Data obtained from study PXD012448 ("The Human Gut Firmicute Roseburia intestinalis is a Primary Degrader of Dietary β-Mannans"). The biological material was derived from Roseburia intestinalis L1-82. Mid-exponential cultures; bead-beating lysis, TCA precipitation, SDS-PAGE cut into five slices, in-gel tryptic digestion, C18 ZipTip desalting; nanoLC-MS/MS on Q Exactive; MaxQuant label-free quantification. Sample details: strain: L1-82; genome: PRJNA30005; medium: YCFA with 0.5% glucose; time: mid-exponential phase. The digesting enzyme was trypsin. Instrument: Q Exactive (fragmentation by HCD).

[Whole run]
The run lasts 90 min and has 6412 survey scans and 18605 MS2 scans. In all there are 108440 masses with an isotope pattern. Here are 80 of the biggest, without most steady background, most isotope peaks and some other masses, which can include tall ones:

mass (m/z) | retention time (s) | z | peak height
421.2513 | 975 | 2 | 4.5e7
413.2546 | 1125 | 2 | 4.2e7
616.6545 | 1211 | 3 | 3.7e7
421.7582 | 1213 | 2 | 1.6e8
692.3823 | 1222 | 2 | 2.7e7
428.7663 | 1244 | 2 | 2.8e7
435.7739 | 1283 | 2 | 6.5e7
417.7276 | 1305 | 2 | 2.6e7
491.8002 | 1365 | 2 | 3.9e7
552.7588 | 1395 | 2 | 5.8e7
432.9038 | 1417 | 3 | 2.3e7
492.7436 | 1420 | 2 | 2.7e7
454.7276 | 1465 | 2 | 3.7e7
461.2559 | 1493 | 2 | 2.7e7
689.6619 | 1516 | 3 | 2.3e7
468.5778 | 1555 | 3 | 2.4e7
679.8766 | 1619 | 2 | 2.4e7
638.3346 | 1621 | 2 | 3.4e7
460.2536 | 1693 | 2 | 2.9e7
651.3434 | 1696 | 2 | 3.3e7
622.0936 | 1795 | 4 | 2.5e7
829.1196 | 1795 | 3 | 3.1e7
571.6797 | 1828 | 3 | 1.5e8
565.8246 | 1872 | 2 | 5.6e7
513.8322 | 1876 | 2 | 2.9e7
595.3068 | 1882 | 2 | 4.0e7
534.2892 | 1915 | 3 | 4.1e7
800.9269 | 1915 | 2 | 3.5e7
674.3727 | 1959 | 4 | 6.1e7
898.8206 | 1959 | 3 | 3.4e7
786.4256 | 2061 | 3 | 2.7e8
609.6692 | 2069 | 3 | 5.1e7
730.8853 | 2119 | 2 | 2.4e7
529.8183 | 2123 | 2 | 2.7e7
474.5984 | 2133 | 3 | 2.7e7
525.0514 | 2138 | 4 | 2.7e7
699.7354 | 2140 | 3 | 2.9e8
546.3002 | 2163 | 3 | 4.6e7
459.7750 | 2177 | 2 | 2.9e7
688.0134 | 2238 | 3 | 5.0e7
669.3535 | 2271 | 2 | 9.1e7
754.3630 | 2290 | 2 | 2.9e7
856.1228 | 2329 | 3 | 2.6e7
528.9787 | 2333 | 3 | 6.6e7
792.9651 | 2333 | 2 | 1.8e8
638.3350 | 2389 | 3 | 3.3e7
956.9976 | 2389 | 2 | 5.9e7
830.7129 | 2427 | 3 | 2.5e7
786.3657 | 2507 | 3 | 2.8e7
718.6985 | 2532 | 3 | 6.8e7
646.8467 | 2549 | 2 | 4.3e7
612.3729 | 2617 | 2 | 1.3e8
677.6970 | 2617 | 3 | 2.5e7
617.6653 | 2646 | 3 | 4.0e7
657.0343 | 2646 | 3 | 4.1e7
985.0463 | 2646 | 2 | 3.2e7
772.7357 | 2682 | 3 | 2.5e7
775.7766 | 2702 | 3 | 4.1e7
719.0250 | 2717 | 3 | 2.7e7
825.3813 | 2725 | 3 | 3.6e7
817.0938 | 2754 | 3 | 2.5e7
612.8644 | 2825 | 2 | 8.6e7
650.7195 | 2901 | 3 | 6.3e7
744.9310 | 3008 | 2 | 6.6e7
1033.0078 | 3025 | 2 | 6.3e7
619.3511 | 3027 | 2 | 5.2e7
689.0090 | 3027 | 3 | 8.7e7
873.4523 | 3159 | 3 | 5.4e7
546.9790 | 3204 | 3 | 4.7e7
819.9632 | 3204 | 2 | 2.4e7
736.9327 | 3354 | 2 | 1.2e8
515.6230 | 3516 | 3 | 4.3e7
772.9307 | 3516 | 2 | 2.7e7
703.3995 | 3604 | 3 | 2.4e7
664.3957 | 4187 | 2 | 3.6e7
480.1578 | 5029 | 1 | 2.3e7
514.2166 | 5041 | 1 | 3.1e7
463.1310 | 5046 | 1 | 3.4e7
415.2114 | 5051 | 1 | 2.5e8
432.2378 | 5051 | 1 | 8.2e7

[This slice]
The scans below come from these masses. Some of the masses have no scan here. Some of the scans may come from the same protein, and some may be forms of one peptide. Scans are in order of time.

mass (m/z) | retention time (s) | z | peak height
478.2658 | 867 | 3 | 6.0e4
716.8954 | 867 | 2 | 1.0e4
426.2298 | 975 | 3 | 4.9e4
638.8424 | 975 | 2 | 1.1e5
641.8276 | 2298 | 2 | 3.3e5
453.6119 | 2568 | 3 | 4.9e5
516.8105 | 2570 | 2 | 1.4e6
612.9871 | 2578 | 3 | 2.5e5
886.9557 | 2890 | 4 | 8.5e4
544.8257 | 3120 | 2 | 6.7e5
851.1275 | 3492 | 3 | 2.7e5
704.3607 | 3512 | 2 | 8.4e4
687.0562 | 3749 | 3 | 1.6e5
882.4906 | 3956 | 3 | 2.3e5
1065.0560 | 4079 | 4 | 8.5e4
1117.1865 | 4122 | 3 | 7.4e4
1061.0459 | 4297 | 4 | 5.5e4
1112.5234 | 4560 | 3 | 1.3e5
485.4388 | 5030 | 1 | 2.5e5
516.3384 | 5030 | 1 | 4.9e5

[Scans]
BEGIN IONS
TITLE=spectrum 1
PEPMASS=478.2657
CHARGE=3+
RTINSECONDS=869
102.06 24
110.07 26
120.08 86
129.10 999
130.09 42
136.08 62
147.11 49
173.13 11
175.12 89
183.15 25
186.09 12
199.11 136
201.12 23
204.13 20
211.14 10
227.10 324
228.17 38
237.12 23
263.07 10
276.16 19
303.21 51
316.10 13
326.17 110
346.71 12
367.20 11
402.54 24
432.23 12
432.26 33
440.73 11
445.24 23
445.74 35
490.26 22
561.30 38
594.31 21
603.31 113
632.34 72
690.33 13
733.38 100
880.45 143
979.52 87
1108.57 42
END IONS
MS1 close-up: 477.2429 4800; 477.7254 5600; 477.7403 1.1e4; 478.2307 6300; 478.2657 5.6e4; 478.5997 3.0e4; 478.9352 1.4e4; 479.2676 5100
Assignment: VKPEVFTAEEKR
Posterior probability: 99%
Competing matches: none close
Protein: AICARFT/IMPCHase bienzyme (purH, C7GEX3)
Peaks accounted for:
mz,ion
102.06,immonium E
120.08,immonium F
175.12,y1
211.14,b2-17
228.17,b2
303.21,y2
326.17,internal PEV
367.20,y6^2+
402.54,y10^3+
432.26,y3
440.73,y7^2+
445.24,y11^3+
490.26,y8^2+
561.30,y4
594.31,y10-18^2+
603.31,y10^2+
632.34,y5
733.38,y6
880.45,y7
979.52,y8
1108.57,y9

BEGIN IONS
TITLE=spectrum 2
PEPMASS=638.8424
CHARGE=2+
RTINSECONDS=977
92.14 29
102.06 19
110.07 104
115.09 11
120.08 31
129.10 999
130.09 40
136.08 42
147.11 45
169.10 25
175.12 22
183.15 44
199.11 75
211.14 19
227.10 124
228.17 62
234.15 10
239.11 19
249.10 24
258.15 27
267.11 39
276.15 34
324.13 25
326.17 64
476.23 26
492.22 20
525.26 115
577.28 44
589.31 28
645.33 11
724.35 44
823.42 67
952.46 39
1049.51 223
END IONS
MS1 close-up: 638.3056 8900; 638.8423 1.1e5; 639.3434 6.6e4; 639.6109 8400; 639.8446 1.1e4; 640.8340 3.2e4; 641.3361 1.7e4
Relative to scan 1, this peptide measures about 156.11 Da lighter. Shared peaks include that scan's b2. Moved by the same mass: scan 1's y2 to 147.11 (y1 here), y3 to 276.15 (y2 here), y5 to 476.23 (y4 here), y6 to 577.28 (y5 here), y7 to 724.35 (y6 here).
Assignment: VKPEVFTAEEK
Posterior probability: 99%
Competing matches: none close
Protein: AICARFT/IMPCHase bienzyme (purH, C7GEX3)
Peaks accounted for:
mz,ion
102.06,immonium E
120.08,immonium F
129.10,y1-18
130.09,y1-17
147.11,y1
211.14,b2-17
228.17,b2
258.15,y2-18
276.15,y2
326.17,internal PEV
476.23,y4
525.26,y9^2+
577.28,y5
589.31,y10^2+
645.33,internal PEVFTA
724.35,y6
823.42,y7
952.46,y8
1049.51,y9

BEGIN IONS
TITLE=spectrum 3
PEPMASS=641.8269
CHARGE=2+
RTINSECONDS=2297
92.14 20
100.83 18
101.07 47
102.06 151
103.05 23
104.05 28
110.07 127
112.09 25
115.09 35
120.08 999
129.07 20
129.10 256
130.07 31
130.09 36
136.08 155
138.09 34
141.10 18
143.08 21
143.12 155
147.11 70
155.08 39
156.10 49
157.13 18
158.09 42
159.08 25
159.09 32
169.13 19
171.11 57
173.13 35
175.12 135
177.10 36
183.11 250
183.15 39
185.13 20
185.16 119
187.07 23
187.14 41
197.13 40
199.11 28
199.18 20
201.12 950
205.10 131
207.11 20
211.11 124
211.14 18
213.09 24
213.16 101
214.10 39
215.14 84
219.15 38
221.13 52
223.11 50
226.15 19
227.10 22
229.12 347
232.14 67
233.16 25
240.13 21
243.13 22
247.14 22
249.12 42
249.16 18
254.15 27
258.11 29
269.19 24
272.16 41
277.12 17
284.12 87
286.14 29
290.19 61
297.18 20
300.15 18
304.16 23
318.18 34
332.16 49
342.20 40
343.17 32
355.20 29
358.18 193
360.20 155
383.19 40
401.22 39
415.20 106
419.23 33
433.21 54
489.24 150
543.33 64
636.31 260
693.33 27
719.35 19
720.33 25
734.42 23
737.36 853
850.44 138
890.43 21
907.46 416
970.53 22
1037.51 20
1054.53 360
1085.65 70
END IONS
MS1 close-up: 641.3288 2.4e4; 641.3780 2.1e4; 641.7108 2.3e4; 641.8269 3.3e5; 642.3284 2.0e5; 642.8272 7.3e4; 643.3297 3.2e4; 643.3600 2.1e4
Assignment: EVFGITFEQGR
Posterior probability: 99%
Competing matches: none close
Protein: AICARFT/IMPCHase bienzyme (purH, C7GEX3)
Peaks accounted for:
mz,ion
101.07,immonium Q
102.06,a1
112.09,immonium R-17
120.08,immonium F
143.12,internal GI-28
158.09,y1-17
171.11,internal GI
175.12,y1
177.10,internal FG-28
187.14,internal IT-28
197.13,internal IT-18
201.12,a2
205.10,internal FG
211.11,b2-18
215.14,internal IT
219.15,internal VF-28
221.13,internal TF-28
229.12,b2
232.14,y2
247.14,internal VF
249.12,internal TF
254.15,internal GIT-18
258.11,internal EQ
272.16,internal GIT
277.12,internal FE
304.16,internal VFG
318.18,internal FGI
343.17,y3-17
358.18,b3-18
360.20,y3
415.20,b4-18
419.23,internal FGIT
433.21,b4
489.24,y4
636.31,y5
719.35,y6-18
720.33,y6-17
737.36,y6
850.44,y7
890.43,y8-17
907.46,y8
1037.51,y9-17
1054.53,y9

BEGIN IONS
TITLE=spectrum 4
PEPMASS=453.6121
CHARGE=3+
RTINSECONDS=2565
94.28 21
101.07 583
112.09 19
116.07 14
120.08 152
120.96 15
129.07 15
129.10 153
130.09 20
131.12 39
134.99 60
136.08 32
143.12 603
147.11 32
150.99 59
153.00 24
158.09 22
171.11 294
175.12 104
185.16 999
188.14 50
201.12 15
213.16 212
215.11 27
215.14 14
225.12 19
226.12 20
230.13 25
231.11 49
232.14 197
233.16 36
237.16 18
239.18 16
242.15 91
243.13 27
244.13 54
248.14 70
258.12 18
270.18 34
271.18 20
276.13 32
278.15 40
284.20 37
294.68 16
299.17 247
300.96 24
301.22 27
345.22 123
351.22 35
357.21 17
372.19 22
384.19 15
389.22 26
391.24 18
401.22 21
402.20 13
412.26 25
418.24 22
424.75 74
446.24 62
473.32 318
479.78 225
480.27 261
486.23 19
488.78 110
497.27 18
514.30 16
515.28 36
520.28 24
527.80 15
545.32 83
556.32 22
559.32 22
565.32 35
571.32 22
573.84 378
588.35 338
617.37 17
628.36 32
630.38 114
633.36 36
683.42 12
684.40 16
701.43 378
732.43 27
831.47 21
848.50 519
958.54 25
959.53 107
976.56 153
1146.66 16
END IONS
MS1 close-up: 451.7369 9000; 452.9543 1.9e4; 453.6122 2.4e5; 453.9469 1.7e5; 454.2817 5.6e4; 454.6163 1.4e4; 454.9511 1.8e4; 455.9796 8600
Assignment: VLGLQFLDKIGR
Posterior probability: 99%
Competing matches: none close
Protein: AICARFT/IMPCHase bienzyme (purH, C7GEX3)
Peaks accounted for:
mz,ion
101.07,immonium Q
112.09,immonium R-17
120.08,immonium F
143.12,internal LG-28
158.09,y1-17
171.11,internal LG
175.12,y1
185.16,a2
213.16,b2
215.11,y2-17
232.14,y2
237.16,y4^2+
242.15,internal LQ
244.13,internal DK
248.14,internal QF-28
270.18,b3
276.13,internal QF
284.20,internal LGL
294.68,y5^2+
299.17,internal GLQ
345.22,y3
351.22,y6^2+
357.21,internal LDK
389.22,internal LQF
412.26,internal LGLQ
424.75,y7^2+
446.24,internal GLQF
473.32,y4
479.78,y8-18^2+
480.27,y8-17^2+
488.78,y8^2+
545.32,y9^2+
565.32,y10-17^2+
571.32,y5-17
573.84,y10^2+
588.35,y5
630.38,y11^2+
683.42,y6-18
684.40,y6-17
701.43,y6
831.47,y7-17
848.50,y7
958.54,y8-18
959.53,y8-17
976.56,y8
1146.66,y10

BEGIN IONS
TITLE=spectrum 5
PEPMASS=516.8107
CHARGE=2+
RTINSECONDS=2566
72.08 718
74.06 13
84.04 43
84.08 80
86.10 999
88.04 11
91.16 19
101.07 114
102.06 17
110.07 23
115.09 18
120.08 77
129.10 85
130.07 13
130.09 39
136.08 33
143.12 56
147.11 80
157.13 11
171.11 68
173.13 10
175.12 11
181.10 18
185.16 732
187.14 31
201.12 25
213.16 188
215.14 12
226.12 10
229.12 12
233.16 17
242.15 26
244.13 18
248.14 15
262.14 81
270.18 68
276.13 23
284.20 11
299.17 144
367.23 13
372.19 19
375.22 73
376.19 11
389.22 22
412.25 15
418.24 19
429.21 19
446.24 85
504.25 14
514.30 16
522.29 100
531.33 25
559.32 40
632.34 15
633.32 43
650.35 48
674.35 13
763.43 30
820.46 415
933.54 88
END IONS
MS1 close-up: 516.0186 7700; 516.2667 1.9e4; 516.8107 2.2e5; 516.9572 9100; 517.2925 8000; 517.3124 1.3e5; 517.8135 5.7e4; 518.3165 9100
Compared with scan 4, the neutral mass is about 326.21 Da lighter. Shared peaks include scan 4's b2 and b3. Shifted by that mass: that scan's y4 to 147.11 (y1 here), y5 to 262.14 (y2 here), y6 to 375.22 (y3 here), y7 to 522.29 (y4 here), y8 to 650.35 (y5 here).
Assignment: VLGLQFLDK
Posterior probability: 99%
Competing matches: none close
Protein: AICARFT/IMPCHase bienzyme (purH, C7GEX3)
Peaks accounted for:
mz,ion
72.08,immonium V
84.04,immonium Q-17
84.08,immonium K-17
86.10,immonium L/I
88.04,immonium D
101.07,immonium Q
120.08,immonium F
129.10,y1-18
130.09,y1-17
143.12,internal LG-28
147.11,y1
171.11,internal LG
185.16,a2
201.12,internal LD-28
213.16,b2
229.12,internal LD
242.15,internal LQ
244.13,y2-18
248.14,internal QF-28
262.14,y2
270.18,b3
276.13,internal QF
284.20,internal LGL
299.17,internal GLQ
375.22,y3
376.19,internal FLD
389.22,internal LQF
412.25,internal LGLQ
446.24,internal GLQF
504.25,internal QFLD
522.29,y4
632.34,y5-18
633.32,y5-17
650.35,y5
763.43,y6
820.46,y7
933.54,y8

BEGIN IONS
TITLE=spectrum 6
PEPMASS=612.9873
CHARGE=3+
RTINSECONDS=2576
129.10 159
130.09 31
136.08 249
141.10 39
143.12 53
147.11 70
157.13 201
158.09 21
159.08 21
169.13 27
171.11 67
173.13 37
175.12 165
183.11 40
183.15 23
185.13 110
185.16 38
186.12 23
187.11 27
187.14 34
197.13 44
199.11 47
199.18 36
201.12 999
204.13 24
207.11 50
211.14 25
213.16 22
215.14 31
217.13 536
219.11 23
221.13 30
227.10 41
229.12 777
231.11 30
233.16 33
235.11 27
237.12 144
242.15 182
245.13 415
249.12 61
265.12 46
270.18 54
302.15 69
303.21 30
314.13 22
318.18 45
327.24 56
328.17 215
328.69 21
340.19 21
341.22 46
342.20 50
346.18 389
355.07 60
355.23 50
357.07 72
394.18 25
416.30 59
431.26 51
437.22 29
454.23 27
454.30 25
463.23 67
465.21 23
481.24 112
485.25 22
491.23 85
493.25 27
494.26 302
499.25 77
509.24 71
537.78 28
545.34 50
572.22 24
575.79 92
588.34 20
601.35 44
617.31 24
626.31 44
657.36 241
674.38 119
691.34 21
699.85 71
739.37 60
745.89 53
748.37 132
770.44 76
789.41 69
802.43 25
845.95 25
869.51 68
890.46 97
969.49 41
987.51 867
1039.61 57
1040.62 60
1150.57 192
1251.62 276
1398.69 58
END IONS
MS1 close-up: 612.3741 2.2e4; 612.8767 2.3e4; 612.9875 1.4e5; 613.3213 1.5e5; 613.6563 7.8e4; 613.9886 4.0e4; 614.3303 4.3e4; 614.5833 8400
Assignment: DLIPFTYPTDEELKR
Posterior probability: 99%
Competing matches: none close
Protein: N-acetyl sugar amidotransferase (ROSINTL182_07250, C7GBG6)
Peaks accounted for:
mz,ion
136.08,immonium Y
158.09,y1-17
171.11,internal PT-28
175.12,y1
183.15,internal IP-28
199.11,internal PT
201.12,a2
211.14,internal IP
217.13,internal PF-28
221.13,internal FT-28
229.12,b2
231.11,internal FT-18
237.12,internal TY-28
245.13,internal PF
249.12,internal FT
265.12,internal TY
303.21,y2
314.13,internal PTD
328.17,internal PFT-18
328.69,y5-18^2+
342.20,b3
346.18,internal PFT
416.30,y3
437.22,y7-17^2+
485.25,y8-18^2+
494.26,y8^2+
499.25,y12^3+
509.24,internal PFTY
545.34,y4
572.22,internal PTDEE
575.79,y9^2+
617.31,y10-18^2+
626.31,y10^2+
657.36,y5-17
674.38,y5
699.85,y11^2+
739.37,y12-18^2+
748.37,y12^2+
789.41,y6
890.46,y7
969.49,y8-18
987.51,y8
1150.57,y9
1251.62,y10
1398.69,y11
Likely co-fragmented peptide: AIGLVIPELNGK [z=2] - y1 147.11, b2 185.13, y2 204.13, b3 242.15, y3 318.18, b4 355.23, y4 431.26, b5 454.30, y7 770.44, y8 869.51, y10 1039.61

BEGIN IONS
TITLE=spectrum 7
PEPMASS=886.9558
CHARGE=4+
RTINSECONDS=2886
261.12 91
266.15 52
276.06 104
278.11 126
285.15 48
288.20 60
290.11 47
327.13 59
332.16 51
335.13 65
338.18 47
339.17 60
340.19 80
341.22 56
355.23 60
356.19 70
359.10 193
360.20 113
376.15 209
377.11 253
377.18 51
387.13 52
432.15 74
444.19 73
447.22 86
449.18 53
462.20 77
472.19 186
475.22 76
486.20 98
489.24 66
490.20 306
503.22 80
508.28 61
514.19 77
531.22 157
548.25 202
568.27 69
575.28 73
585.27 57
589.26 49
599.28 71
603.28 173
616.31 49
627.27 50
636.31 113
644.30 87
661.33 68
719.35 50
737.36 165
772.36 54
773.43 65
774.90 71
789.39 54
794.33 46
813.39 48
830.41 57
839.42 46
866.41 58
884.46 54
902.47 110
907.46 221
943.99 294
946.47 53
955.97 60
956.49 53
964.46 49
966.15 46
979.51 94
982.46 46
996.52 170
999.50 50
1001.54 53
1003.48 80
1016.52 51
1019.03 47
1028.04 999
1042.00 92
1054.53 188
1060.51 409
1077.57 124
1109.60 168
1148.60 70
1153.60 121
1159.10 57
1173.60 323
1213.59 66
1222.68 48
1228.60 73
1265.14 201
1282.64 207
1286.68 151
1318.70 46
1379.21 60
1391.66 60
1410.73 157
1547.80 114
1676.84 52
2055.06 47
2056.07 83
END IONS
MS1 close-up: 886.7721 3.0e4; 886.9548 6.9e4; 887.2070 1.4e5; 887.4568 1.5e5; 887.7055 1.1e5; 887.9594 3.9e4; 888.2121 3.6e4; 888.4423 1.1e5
Against scan 3, the neutral mass is about 2262.15 Da heavier. Recurring here: that scan's y3, y4, y5, y6, y8 and y9.
Assignment: GNYNVIQINPDYVPAPIEHKEVFGITFEQGR
Posterior probability: 98%
Competing matches: none close
Protein: AICARFT/IMPCHase bienzyme (purH, C7GEX3)
Peaks accounted for:
mz,ion
266.15,internal PAP
278.11,internal NY
327.13,internal NPD
335.13,b3
340.19,internal PIE
341.22,internal VIQ
355.23,internal IQI
356.19,internal QIN
360.20,y3
376.15,internal PDY
377.18,internal YNV
432.15,b4-17
449.18,b4
462.20,internal FEQG
475.22,internal PDYV
489.24,y4
490.20,internal NPDY
508.28,internal PAPIE
531.22,b5-17
548.25,b5
636.31,y5
644.30,b6-17
661.33,b6
719.35,y6-18
737.36,y6
772.36,b7-17
789.39,b7
830.41,y14-17^2+
884.46,b8-18
902.47,b8
907.46,y8
943.99,y16^2+
979.51,y17^2+
999.50,b9-17
1016.52,b9
1019.03,y18-18^2+
1028.04,y18^2+
1054.53,y9
1077.57,y19^2+
1153.60,y10
1159.10,y20^2+
1228.60,b11
1265.14,y22^2+
1282.64,y11
1391.66,b12
1410.73,y12
1547.80,y13
1676.84,y14
2055.06,y18
2056.07,y18 13C

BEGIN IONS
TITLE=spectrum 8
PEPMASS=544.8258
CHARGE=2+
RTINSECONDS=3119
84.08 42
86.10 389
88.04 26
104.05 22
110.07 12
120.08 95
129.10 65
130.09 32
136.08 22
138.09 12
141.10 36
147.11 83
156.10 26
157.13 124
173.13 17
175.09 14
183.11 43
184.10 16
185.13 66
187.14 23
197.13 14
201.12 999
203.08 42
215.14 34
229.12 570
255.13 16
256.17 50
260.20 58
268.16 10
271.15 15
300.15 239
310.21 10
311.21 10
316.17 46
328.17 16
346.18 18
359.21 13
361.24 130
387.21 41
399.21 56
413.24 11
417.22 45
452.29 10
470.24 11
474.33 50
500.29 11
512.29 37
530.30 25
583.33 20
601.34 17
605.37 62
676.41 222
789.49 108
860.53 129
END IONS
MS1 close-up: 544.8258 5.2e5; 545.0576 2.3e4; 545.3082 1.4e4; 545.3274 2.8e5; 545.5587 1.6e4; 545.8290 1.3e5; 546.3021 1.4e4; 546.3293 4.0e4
Assignment: DLAIAMITLK
Posterior probability: 99%
Competing matches: none close
Protein: AICARFT/IMPCHase bienzyme (purH, C7GEX3)
Peaks accounted for:
mz,ion
84.08,immonium K-17
86.10,immonium L/I
88.04,a1
104.05,immonium M
129.10,y1-18
130.09,y1-17
147.11,y1
157.13,internal LA-28
175.09,internal AM-28
185.13,internal LA
187.14,internal IT-28
197.13,internal IT-18
201.12,a2
203.08,internal AM
215.14,internal IT
229.12,b2
256.17,internal AIA
260.20,y2
300.15,b3
316.17,internal IAM
328.17,internal MIT-18
346.18,internal MIT
361.24,y3
387.21,internal AIAM
413.24,b4
417.22,internal AMIT
474.33,y4
605.37,y5
676.41,y6
789.49,y7
860.53,y8

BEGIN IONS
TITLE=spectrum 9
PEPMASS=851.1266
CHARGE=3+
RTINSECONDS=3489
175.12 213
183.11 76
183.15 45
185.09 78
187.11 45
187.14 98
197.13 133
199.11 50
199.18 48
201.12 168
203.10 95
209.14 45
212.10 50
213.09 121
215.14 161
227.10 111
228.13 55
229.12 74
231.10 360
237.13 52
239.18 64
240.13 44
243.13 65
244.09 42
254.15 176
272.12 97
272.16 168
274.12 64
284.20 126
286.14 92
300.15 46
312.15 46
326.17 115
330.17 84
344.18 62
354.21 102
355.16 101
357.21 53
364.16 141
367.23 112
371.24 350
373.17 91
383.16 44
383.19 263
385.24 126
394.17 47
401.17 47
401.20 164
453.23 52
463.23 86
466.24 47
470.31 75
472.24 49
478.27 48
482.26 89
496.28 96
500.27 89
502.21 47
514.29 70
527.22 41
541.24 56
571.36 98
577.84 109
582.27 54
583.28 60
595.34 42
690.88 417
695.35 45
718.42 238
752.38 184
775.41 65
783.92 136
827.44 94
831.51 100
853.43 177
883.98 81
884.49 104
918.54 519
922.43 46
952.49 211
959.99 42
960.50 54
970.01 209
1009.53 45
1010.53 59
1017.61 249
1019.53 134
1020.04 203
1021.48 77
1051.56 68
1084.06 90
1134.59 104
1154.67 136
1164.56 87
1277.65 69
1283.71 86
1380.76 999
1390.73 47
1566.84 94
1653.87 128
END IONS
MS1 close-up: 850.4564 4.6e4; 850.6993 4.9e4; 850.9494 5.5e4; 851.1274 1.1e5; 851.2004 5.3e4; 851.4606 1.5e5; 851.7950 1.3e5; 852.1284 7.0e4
Assignment: IGLTEVGDISWPEHVSIFTVPVR
Posterior probability: 99%
Competing matches: none close
Protein: N-acetyl sugar amidotransferase (ROSINTL182_07250, C7GBG6)
Peaks accounted for:
mz,ion
175.12,y1
183.11,internal IS-18
187.11,internal VS
187.14,internal LT-28
197.13,internal VP
199.11,internal PE-28
201.12,internal IS
203.10,internal TE-28
209.14,internal HV-28
213.09,internal TE-18
215.14,internal LT
227.10,internal PE
229.12,internal EV
231.10,internal TE
237.13,internal HV
254.15,internal GLT-18
272.12,internal VGD
272.16,internal GLT
274.12,internal SW
284.20,b3
286.14,internal EVG
312.15,internal TEV-18
326.17,internal LTE-18
330.17,internal TEV
344.18,internal LTE
354.21,y3-17
364.16,internal PEH
367.23,b4-18
371.24,y3
373.17,internal GDIS
385.24,b4
401.17,internal EVGD
401.20,internal GLTE
463.23,internal PEHV
470.31,y4
496.28,b5-18
514.29,b5
571.36,y5
577.84,y10^2+
595.34,b6-18
690.88,y12^2+
718.42,y6
775.41,y13-17^2+
783.92,y13^2+
827.44,y14^2+
831.51,y7
883.98,y15^2+
884.49,y15^2+ 13C
918.54,y8
970.01,y17^2+
1010.53,y18-18^2+
1017.61,y9
1019.53,y18^2+
1020.04,y18^2+ 13C
1084.06,y19^2+
1134.59,y20^2+
1154.67,y10
1283.71,y11
1380.76,y12
1566.84,y13
1653.87,y14

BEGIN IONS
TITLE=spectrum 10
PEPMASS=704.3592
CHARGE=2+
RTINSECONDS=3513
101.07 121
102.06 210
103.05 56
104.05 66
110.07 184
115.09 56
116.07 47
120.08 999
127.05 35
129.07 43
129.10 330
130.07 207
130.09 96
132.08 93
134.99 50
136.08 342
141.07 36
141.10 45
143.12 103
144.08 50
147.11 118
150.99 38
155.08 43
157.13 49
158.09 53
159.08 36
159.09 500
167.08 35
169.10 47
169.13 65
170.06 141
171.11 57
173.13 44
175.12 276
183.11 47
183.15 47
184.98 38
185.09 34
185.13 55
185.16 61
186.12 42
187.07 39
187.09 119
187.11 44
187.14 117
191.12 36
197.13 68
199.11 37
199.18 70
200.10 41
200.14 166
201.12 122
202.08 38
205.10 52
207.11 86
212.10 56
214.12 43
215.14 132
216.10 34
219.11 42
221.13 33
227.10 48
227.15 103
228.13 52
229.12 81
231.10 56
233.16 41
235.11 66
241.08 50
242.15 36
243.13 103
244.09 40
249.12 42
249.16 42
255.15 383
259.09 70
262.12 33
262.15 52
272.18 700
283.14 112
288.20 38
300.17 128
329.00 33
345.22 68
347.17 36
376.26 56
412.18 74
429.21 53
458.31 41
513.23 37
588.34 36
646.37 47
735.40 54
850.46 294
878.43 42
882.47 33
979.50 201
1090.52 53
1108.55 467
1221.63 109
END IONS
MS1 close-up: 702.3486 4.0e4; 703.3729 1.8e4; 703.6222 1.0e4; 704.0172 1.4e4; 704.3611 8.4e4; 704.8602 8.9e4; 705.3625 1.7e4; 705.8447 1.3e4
Assignment: WLEEFGGMLGLR
Posterior probability: 99%
Competing matches: none close
Protein: N-acetyl sugar amidotransferase (ROSINTL182_07250, C7GBG6)
Peaks accounted for:
mz,ion
102.06,immonium E
104.05,immonium M
120.08,immonium F
158.09,y1-17
159.09,immonium W
175.12,y1
262.12,internal FGG
272.18,a2
288.20,y2
300.17,b2
345.22,y3
429.21,b3
458.31,y4
646.37,y6
850.46,y8
979.50,y9
1090.52,y10-18
1108.55,y10
1221.63,y11

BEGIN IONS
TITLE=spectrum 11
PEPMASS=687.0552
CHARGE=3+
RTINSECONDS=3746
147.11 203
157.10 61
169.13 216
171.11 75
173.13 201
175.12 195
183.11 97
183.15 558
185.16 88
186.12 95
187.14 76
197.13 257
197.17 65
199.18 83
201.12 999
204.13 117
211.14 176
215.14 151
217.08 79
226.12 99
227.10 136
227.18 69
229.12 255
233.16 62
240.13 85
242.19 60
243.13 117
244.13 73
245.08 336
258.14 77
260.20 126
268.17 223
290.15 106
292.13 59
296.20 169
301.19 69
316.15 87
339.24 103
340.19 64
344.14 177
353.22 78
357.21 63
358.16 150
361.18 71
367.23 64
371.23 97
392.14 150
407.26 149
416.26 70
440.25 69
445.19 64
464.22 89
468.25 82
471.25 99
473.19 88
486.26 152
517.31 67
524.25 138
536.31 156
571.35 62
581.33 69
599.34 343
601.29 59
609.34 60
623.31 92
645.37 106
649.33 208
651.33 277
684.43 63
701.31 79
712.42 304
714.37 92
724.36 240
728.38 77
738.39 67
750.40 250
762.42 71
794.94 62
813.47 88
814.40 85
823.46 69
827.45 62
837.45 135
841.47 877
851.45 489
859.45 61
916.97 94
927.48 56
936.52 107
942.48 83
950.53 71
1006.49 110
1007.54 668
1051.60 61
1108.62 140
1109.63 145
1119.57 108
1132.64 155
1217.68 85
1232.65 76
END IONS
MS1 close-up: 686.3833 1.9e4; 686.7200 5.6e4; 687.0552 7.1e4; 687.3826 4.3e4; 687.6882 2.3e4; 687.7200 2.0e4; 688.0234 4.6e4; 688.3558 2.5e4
Assignment: KLEDILEPIGVTVDEFIK at M+1
Posterior probability: 99%
Competing matches: none close
Protein: N-acetyl sugar amidotransferase (ROSINTL182_07250, C7GBG6)
Peaks accounted for:
mz,ion
147.11,y1
204.13,y3^2+
240.13,internal GVT-18
242.19,b2
258.14,internal GVT
260.20,y2
268.17,internal PIG
316.15,internal TVD
340.19,internal LEP
344.14,internal VDE
353.22,b3-18
357.21,internal GVTV
358.16,internal LED
367.23,internal PIGV
371.23,b3
392.14,internal DEF
407.26,y3
445.19,internal TVDE
468.25,b4-18
471.25,internal LEDI
486.26,b4
536.31,y4
571.35,a5
581.33,b5-18
599.34,b5
609.34,y11^2+
651.33,y5
684.43,a6
712.42,b6
750.40,y6
813.47,a7
823.46,b7-18
841.47,b7
851.45,y7
950.53,y8
1007.54,y9
1051.60,b9
1108.62,b10
1109.63,b10 13C
1217.68,y11

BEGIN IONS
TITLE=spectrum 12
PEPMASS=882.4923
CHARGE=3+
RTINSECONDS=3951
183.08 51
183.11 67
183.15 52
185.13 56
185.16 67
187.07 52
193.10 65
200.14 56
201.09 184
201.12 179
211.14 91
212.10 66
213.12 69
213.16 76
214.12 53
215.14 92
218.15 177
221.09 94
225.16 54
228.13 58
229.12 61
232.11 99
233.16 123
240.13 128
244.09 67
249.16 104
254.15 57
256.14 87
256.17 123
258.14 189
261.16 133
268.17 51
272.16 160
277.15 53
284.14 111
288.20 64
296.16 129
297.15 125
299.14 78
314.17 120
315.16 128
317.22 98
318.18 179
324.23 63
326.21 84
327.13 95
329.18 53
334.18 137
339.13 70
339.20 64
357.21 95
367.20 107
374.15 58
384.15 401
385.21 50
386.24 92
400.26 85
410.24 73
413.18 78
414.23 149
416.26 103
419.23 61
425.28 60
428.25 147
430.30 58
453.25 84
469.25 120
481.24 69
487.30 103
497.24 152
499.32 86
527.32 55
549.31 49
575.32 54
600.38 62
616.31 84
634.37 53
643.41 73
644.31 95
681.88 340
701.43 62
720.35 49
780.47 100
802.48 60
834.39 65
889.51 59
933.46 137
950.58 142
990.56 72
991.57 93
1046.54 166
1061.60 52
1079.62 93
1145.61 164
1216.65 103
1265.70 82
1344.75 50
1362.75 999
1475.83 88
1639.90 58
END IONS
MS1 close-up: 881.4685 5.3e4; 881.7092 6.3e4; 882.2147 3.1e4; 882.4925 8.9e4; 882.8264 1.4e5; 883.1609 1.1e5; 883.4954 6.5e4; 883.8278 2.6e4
Assignment: VGVTGIFLGYYIPWEGLHNVLVAK
Posterior probability: 99%
Competing matches: none close
Protein: N-acetyl sugar amidotransferase (ROSINTL182_07250, C7GBG6)
Peaks accounted for:
mz,ion
200.14,y2-18
201.12,y2-17
218.15,y2
240.13,internal GVT-18
254.15,internal TGI-18
256.17,b3
258.14,internal GVT
272.16,internal TGI
315.16,internal GVTG
317.22,y3
318.18,internal GIF
334.18,internal LGY
339.20,b4-18
357.21,b4
384.15,internal GYY
386.24,a5
413.18,internal PWE
414.23,b5
419.23,internal TGIF
430.30,y4
481.24,internal FLGY
497.24,internal LGYY
499.32,a6
527.32,b6
643.41,y6
681.88,y12^2+
720.35,internal PWEGLH
780.47,y7
950.58,y9
1061.60,y10-18
1079.62,y10
1265.70,y11
1344.75,y12-18
1362.75,y12
1475.83,y13

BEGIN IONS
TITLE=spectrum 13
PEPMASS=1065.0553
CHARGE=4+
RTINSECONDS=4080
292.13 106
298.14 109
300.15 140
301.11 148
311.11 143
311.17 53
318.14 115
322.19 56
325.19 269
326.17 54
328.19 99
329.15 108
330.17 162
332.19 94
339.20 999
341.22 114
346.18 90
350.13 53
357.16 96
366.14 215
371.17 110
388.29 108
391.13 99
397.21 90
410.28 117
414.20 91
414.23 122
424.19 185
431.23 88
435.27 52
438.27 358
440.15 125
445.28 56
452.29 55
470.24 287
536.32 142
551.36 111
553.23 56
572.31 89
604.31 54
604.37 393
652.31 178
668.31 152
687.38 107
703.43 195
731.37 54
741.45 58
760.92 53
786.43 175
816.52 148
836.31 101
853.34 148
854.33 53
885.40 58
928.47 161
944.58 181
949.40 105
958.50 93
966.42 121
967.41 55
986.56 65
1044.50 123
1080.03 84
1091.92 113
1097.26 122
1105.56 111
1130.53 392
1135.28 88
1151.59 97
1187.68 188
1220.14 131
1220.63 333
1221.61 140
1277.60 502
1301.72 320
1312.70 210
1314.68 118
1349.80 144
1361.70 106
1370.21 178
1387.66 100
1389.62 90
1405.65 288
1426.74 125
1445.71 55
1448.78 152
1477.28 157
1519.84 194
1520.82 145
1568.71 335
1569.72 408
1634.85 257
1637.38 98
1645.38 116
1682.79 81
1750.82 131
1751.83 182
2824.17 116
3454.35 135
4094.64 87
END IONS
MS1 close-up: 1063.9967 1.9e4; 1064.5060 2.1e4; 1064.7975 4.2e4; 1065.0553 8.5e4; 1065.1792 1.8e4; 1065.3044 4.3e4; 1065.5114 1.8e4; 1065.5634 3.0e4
Assignment: IYM(ox)ENGELPIQVLN(deam)GKPGYINFLDAFNGWQLVSELKK at M+2
Posterior probability: 90%
Competing matches: none close
Protein: AICARFT/IMPCHase bienzyme (purH, C7GEX3)
Peaks accounted for:
mz,ion
300.15,internal GEL
301.11,internal ENG
318.14,internal PGY
328.19,internal VLN(deam)
330.17,internal SEL
339.20,internal PIQ
341.22,internal IQV
388.29,y3
391.13,internal M(ox)EN
397.21,internal GELP
414.20,internal NGEL
414.23,internal LN(deam)GK
424.19,b3
431.23,internal PGYI
438.27,internal PIQV
440.15,internal YM(ox)E
452.29,internal LPIQ
551.36,internal PIQVL
553.23,b4
604.37,y5
703.43,y6
816.52,y7
836.31,b7-17
853.34,b7
944.58,y8
949.40,b8-17
966.42,b8
1097.26,y29^3+
1187.68,y10
1220.14,y21^2+
1220.63,y21^2+ 13C
1301.72,y11
1312.70,y23^2+
1361.70,y24-17^2+
1370.21,y24^2+
1426.74,y25^2+
1448.78,y12
1634.85,y14
1645.38,y29^2+

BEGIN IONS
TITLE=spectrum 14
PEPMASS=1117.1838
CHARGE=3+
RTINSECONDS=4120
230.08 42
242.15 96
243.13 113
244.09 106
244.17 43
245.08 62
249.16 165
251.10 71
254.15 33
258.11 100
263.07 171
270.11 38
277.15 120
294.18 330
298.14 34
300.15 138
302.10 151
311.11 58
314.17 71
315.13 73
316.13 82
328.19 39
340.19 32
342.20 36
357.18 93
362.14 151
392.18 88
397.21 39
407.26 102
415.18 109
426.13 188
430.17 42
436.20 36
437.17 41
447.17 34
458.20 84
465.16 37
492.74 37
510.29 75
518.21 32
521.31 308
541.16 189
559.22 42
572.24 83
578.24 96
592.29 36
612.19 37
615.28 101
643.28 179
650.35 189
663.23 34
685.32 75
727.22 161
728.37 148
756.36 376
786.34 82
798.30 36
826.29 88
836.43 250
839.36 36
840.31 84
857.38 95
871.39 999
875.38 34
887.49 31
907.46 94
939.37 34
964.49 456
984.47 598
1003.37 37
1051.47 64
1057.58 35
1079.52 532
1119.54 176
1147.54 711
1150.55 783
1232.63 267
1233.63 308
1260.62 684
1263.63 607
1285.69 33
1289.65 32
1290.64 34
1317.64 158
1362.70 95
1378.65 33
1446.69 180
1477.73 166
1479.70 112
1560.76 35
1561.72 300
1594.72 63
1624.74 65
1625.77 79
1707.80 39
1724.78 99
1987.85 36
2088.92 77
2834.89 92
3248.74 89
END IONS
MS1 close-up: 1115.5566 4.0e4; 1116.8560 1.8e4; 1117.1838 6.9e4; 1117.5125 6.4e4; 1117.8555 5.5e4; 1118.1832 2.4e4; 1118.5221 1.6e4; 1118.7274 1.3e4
Assignment: ADRDNAIDLYIGEDYM(ox)DVLADGAWENIFK at M+1
Posterior probability: 99%
Competing matches: none close
Protein: AICARFT/IMPCHase bienzyme (purH, C7GEX3)
Peaks accounted for:
mz,ion
230.08,internal DN
244.09,internal EN
245.08,internal ED
263.07,internal M(ox)D
277.15,y2-17
294.18,y2
300.15,internal AID
302.10,internal GED
311.11,internal YM(ox)
315.13,internal ADGA
316.13,internal WE
328.19,internal DVL
342.20,internal IDL
357.18,internal ENI
362.14,internal M(ox)DV
392.18,internal DLY
407.26,y3
415.18,internal IGED
426.13,internal DYM(ox)
430.17,internal WEN
436.20,b8^2+
458.20,b4
465.16,internal GEDY
492.74,b9^2+
521.31,y4
541.16,internal DYM(ox)D
572.24,b5
615.28,a6
643.28,b6
650.35,y5
728.37,a7
756.36,b7
836.43,y6
871.39,b8
907.46,y7
964.49,y8
984.47,b9
1079.52,y9
1119.54,a10
1147.54,b10
1150.55,y10
1260.62,b11
1263.63,y11
1289.65,a12
1317.64,b12
1362.70,y12
1446.69,b13
1477.73,y13
1560.76,y14-64
1561.72,b14
1724.78,b15
2088.92,y18

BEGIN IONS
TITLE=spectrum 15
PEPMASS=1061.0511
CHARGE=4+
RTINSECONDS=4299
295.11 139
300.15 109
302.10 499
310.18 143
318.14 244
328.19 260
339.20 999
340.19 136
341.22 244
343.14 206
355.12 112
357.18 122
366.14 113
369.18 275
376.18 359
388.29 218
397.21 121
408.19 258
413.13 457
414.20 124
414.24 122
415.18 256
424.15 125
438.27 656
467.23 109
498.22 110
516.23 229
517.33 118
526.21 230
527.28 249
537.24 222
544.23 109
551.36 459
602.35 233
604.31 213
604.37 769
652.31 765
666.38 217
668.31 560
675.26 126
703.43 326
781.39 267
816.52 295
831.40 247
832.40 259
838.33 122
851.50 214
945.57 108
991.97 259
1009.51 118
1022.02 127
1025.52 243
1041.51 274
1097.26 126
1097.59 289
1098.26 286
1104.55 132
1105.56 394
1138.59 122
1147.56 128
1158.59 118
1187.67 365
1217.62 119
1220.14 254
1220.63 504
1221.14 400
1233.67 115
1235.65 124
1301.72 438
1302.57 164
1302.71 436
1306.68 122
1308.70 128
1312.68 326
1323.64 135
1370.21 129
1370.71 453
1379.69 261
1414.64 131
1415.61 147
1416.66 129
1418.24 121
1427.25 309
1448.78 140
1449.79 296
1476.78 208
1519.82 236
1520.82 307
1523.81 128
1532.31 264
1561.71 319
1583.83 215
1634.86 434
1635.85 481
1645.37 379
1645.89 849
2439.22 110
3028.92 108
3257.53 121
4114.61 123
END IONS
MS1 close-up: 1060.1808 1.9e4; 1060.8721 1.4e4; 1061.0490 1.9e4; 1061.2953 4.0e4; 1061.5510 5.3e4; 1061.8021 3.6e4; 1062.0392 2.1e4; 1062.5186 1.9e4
Assignment: IYMENGELPIQVLN(deam)GKPGYINFLDAFNGWQLVSELKK at M+2
Posterior probability: 40%
Competing matches: IYMEN(deam)GELPIQVLNGKPGYINFLDAFNGWQLVSELKK at M+2, probability 40%
Protein: AICARFT/IMPCHase bienzyme (purH, C7GEX3), if the peptide is right
Fragments explained for the first candidate:
mz,ion
300.15,internal GEL
318.14,internal PGY
328.19,internal VLN(deam)
339.20,internal PIQ
340.19,internal ELP
341.22,internal IQV
376.18,internal FLD
388.29,y3
397.21,internal GELP
408.19,b3
414.20,internal NGEL
414.24,internal LN(deam)GK
424.15,internal YME
438.27,internal PIQV
517.33,y4
537.24,b4
551.36,internal PIQVL
604.37,y5
666.38,internal PIQVLN(deam)
703.43,y6
816.52,y7
1097.26,y29^3+
1097.59,y29^3+ 13C
1187.67,y10
1220.14,y21^2+
1301.72,y11
1312.68,y23^2+
1370.21,y24^2+
1370.71,y24^2+ 13C
1418.24,y25-17^2+
1448.78,y12
1449.79,y12 13C
1519.82,y13
1520.82,y13 13C
1634.86,y14
1635.85,y14 13C
1645.37,y29^2+
1645.89,y29^2+ 13C

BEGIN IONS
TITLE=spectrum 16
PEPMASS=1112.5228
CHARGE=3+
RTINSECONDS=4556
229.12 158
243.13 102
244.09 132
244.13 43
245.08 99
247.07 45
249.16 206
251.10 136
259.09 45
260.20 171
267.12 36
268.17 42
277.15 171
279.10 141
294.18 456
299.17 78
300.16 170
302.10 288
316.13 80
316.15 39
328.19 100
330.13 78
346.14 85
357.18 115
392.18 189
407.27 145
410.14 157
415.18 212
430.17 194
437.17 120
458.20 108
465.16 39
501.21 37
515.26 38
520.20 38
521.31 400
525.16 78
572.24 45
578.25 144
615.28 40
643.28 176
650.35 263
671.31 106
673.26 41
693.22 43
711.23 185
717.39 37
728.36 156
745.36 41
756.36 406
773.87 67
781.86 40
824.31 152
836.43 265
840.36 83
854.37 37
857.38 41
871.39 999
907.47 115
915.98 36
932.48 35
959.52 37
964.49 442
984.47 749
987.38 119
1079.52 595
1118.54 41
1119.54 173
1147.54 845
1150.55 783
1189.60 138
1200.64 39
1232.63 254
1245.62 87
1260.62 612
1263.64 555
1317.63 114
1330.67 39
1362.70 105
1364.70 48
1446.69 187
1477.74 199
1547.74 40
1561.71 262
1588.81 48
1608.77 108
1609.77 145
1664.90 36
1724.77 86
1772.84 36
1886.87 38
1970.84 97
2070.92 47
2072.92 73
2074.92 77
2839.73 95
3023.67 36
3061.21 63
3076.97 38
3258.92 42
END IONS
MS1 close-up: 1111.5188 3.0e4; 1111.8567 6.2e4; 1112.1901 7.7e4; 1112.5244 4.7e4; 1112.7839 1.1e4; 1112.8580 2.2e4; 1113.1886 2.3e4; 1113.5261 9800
Assignment: ADRDNAIDLYIGEDYMDVLADGAWENIFK at M+3
Posterior probability: 99%
Competing matches: none close
Protein: AICARFT/IMPCHase bienzyme (purH, C7GEX3)
Peaks accounted for:
mz,ion
229.12,internal ID
244.09,internal EN
245.08,internal ED
247.07,internal MD
251.10,internal DY-28
277.15,y2-17
279.10,internal DY
294.18,y2
299.17,internal NAI
300.16,internal AID
302.10,internal GED
316.13,internal WE
328.19,internal DVL
346.14,internal MDV
357.18,internal ENI
392.18,internal DLY
407.27,y3
410.14,internal DYM
415.18,internal IGED
430.17,internal WEN
458.20,b4
465.16,internal GEDY
501.21,internal AWEN
521.31,y4
525.16,internal DYMD
572.24,b5
615.28,a6
643.28,b6
650.35,y5
728.36,a7
756.36,b7
836.43,y6
871.39,b8
907.47,y7
964.49,y8
984.47,b9
1079.52,y9
1119.54,a10
1147.54,b10
1150.55,y10
1232.63,a11
1245.62,y11-18
1260.62,b11
1263.64,y11
1317.63,b12
1362.70,y12
1446.69,b13
1477.74,y13
1561.71,b14
1608.77,y14
1609.77,y14 13C
1724.77,b15
1886.87,y16
1970.84,b17
2072.92,y18

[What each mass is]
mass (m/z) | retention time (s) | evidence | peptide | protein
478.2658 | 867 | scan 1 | VKPEVFTAEEKR | purH
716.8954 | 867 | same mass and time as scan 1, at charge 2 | VKPEVFTAEEKR | purH
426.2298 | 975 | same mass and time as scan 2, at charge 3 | VKPEVFTAEEK | purH
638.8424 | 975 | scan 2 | VKPEVFTAEEK | purH
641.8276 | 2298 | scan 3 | EVFGITFEQGR | purH
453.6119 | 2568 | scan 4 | VLGLQFLDKIGR | purH
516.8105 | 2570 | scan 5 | VLGLQFLDK | purH
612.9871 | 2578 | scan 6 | DLIPFTYPTDEELKR | N-acetyl sugar amidotransferase (C7GBG6)
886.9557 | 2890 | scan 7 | GNYNVIQINPDYVPAPIEHKEVFGITFEQGR | purH
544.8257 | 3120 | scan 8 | DLAIAMITLK | purH
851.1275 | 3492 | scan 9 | IGLTEVGDISWPEHVSIFTVPVR | N-acetyl sugar amidotransferase (C7GBG6)
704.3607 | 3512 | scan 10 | WLEEFGGMLGLR | N-acetyl sugar amidotransferase (C7GBG6)
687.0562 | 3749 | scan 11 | KLEDILEPIGVTVDEFIK at M+1 | N-acetyl sugar amidotransferase (C7GBG6)
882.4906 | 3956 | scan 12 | VGVTGIFLGYYIPWEGLHNVLVAK | N-acetyl sugar amidotransferase (C7GBG6)
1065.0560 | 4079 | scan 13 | IYM(ox)ENGELPIQVLN(deam)GKPGYINFLDAFNGWQLVSELKK at M+2 | purH
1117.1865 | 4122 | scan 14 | ADRDNAIDLYIGEDYM(ox)DVLADGAWENIFK at M+1 | purH
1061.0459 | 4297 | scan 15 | IYMENGELPIQVLN(deam)GKPGYINFLDAFNGWQLVSELKK at M+2 (only a guess) | purH, if the peptide is right
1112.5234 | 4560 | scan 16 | ADRDNAIDLYIGEDYMDVLADGAWENIFK at M+3 | purH
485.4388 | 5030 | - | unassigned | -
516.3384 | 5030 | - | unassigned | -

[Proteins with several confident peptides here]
- Scans 1, 2, 3, 4, 5, 7, 8, 13, 14 and 16: 9 peptides of AICARFT/IMPCHase bienzyme (purH, C7GEX3). These scans cover residues 19-55, 160-190, 217-226 and 273-325 of its 392 residues. Scan 15 may belong here too.
- Scans 6, 9, 10, 11 and 12: 5 peptides of N-acetyl sugar amidotransferase (ROSINTL182_07250, C7GBG6). These scans cover residues 142-164, 200-211, 225-263 and 342-359 of its 400 residues.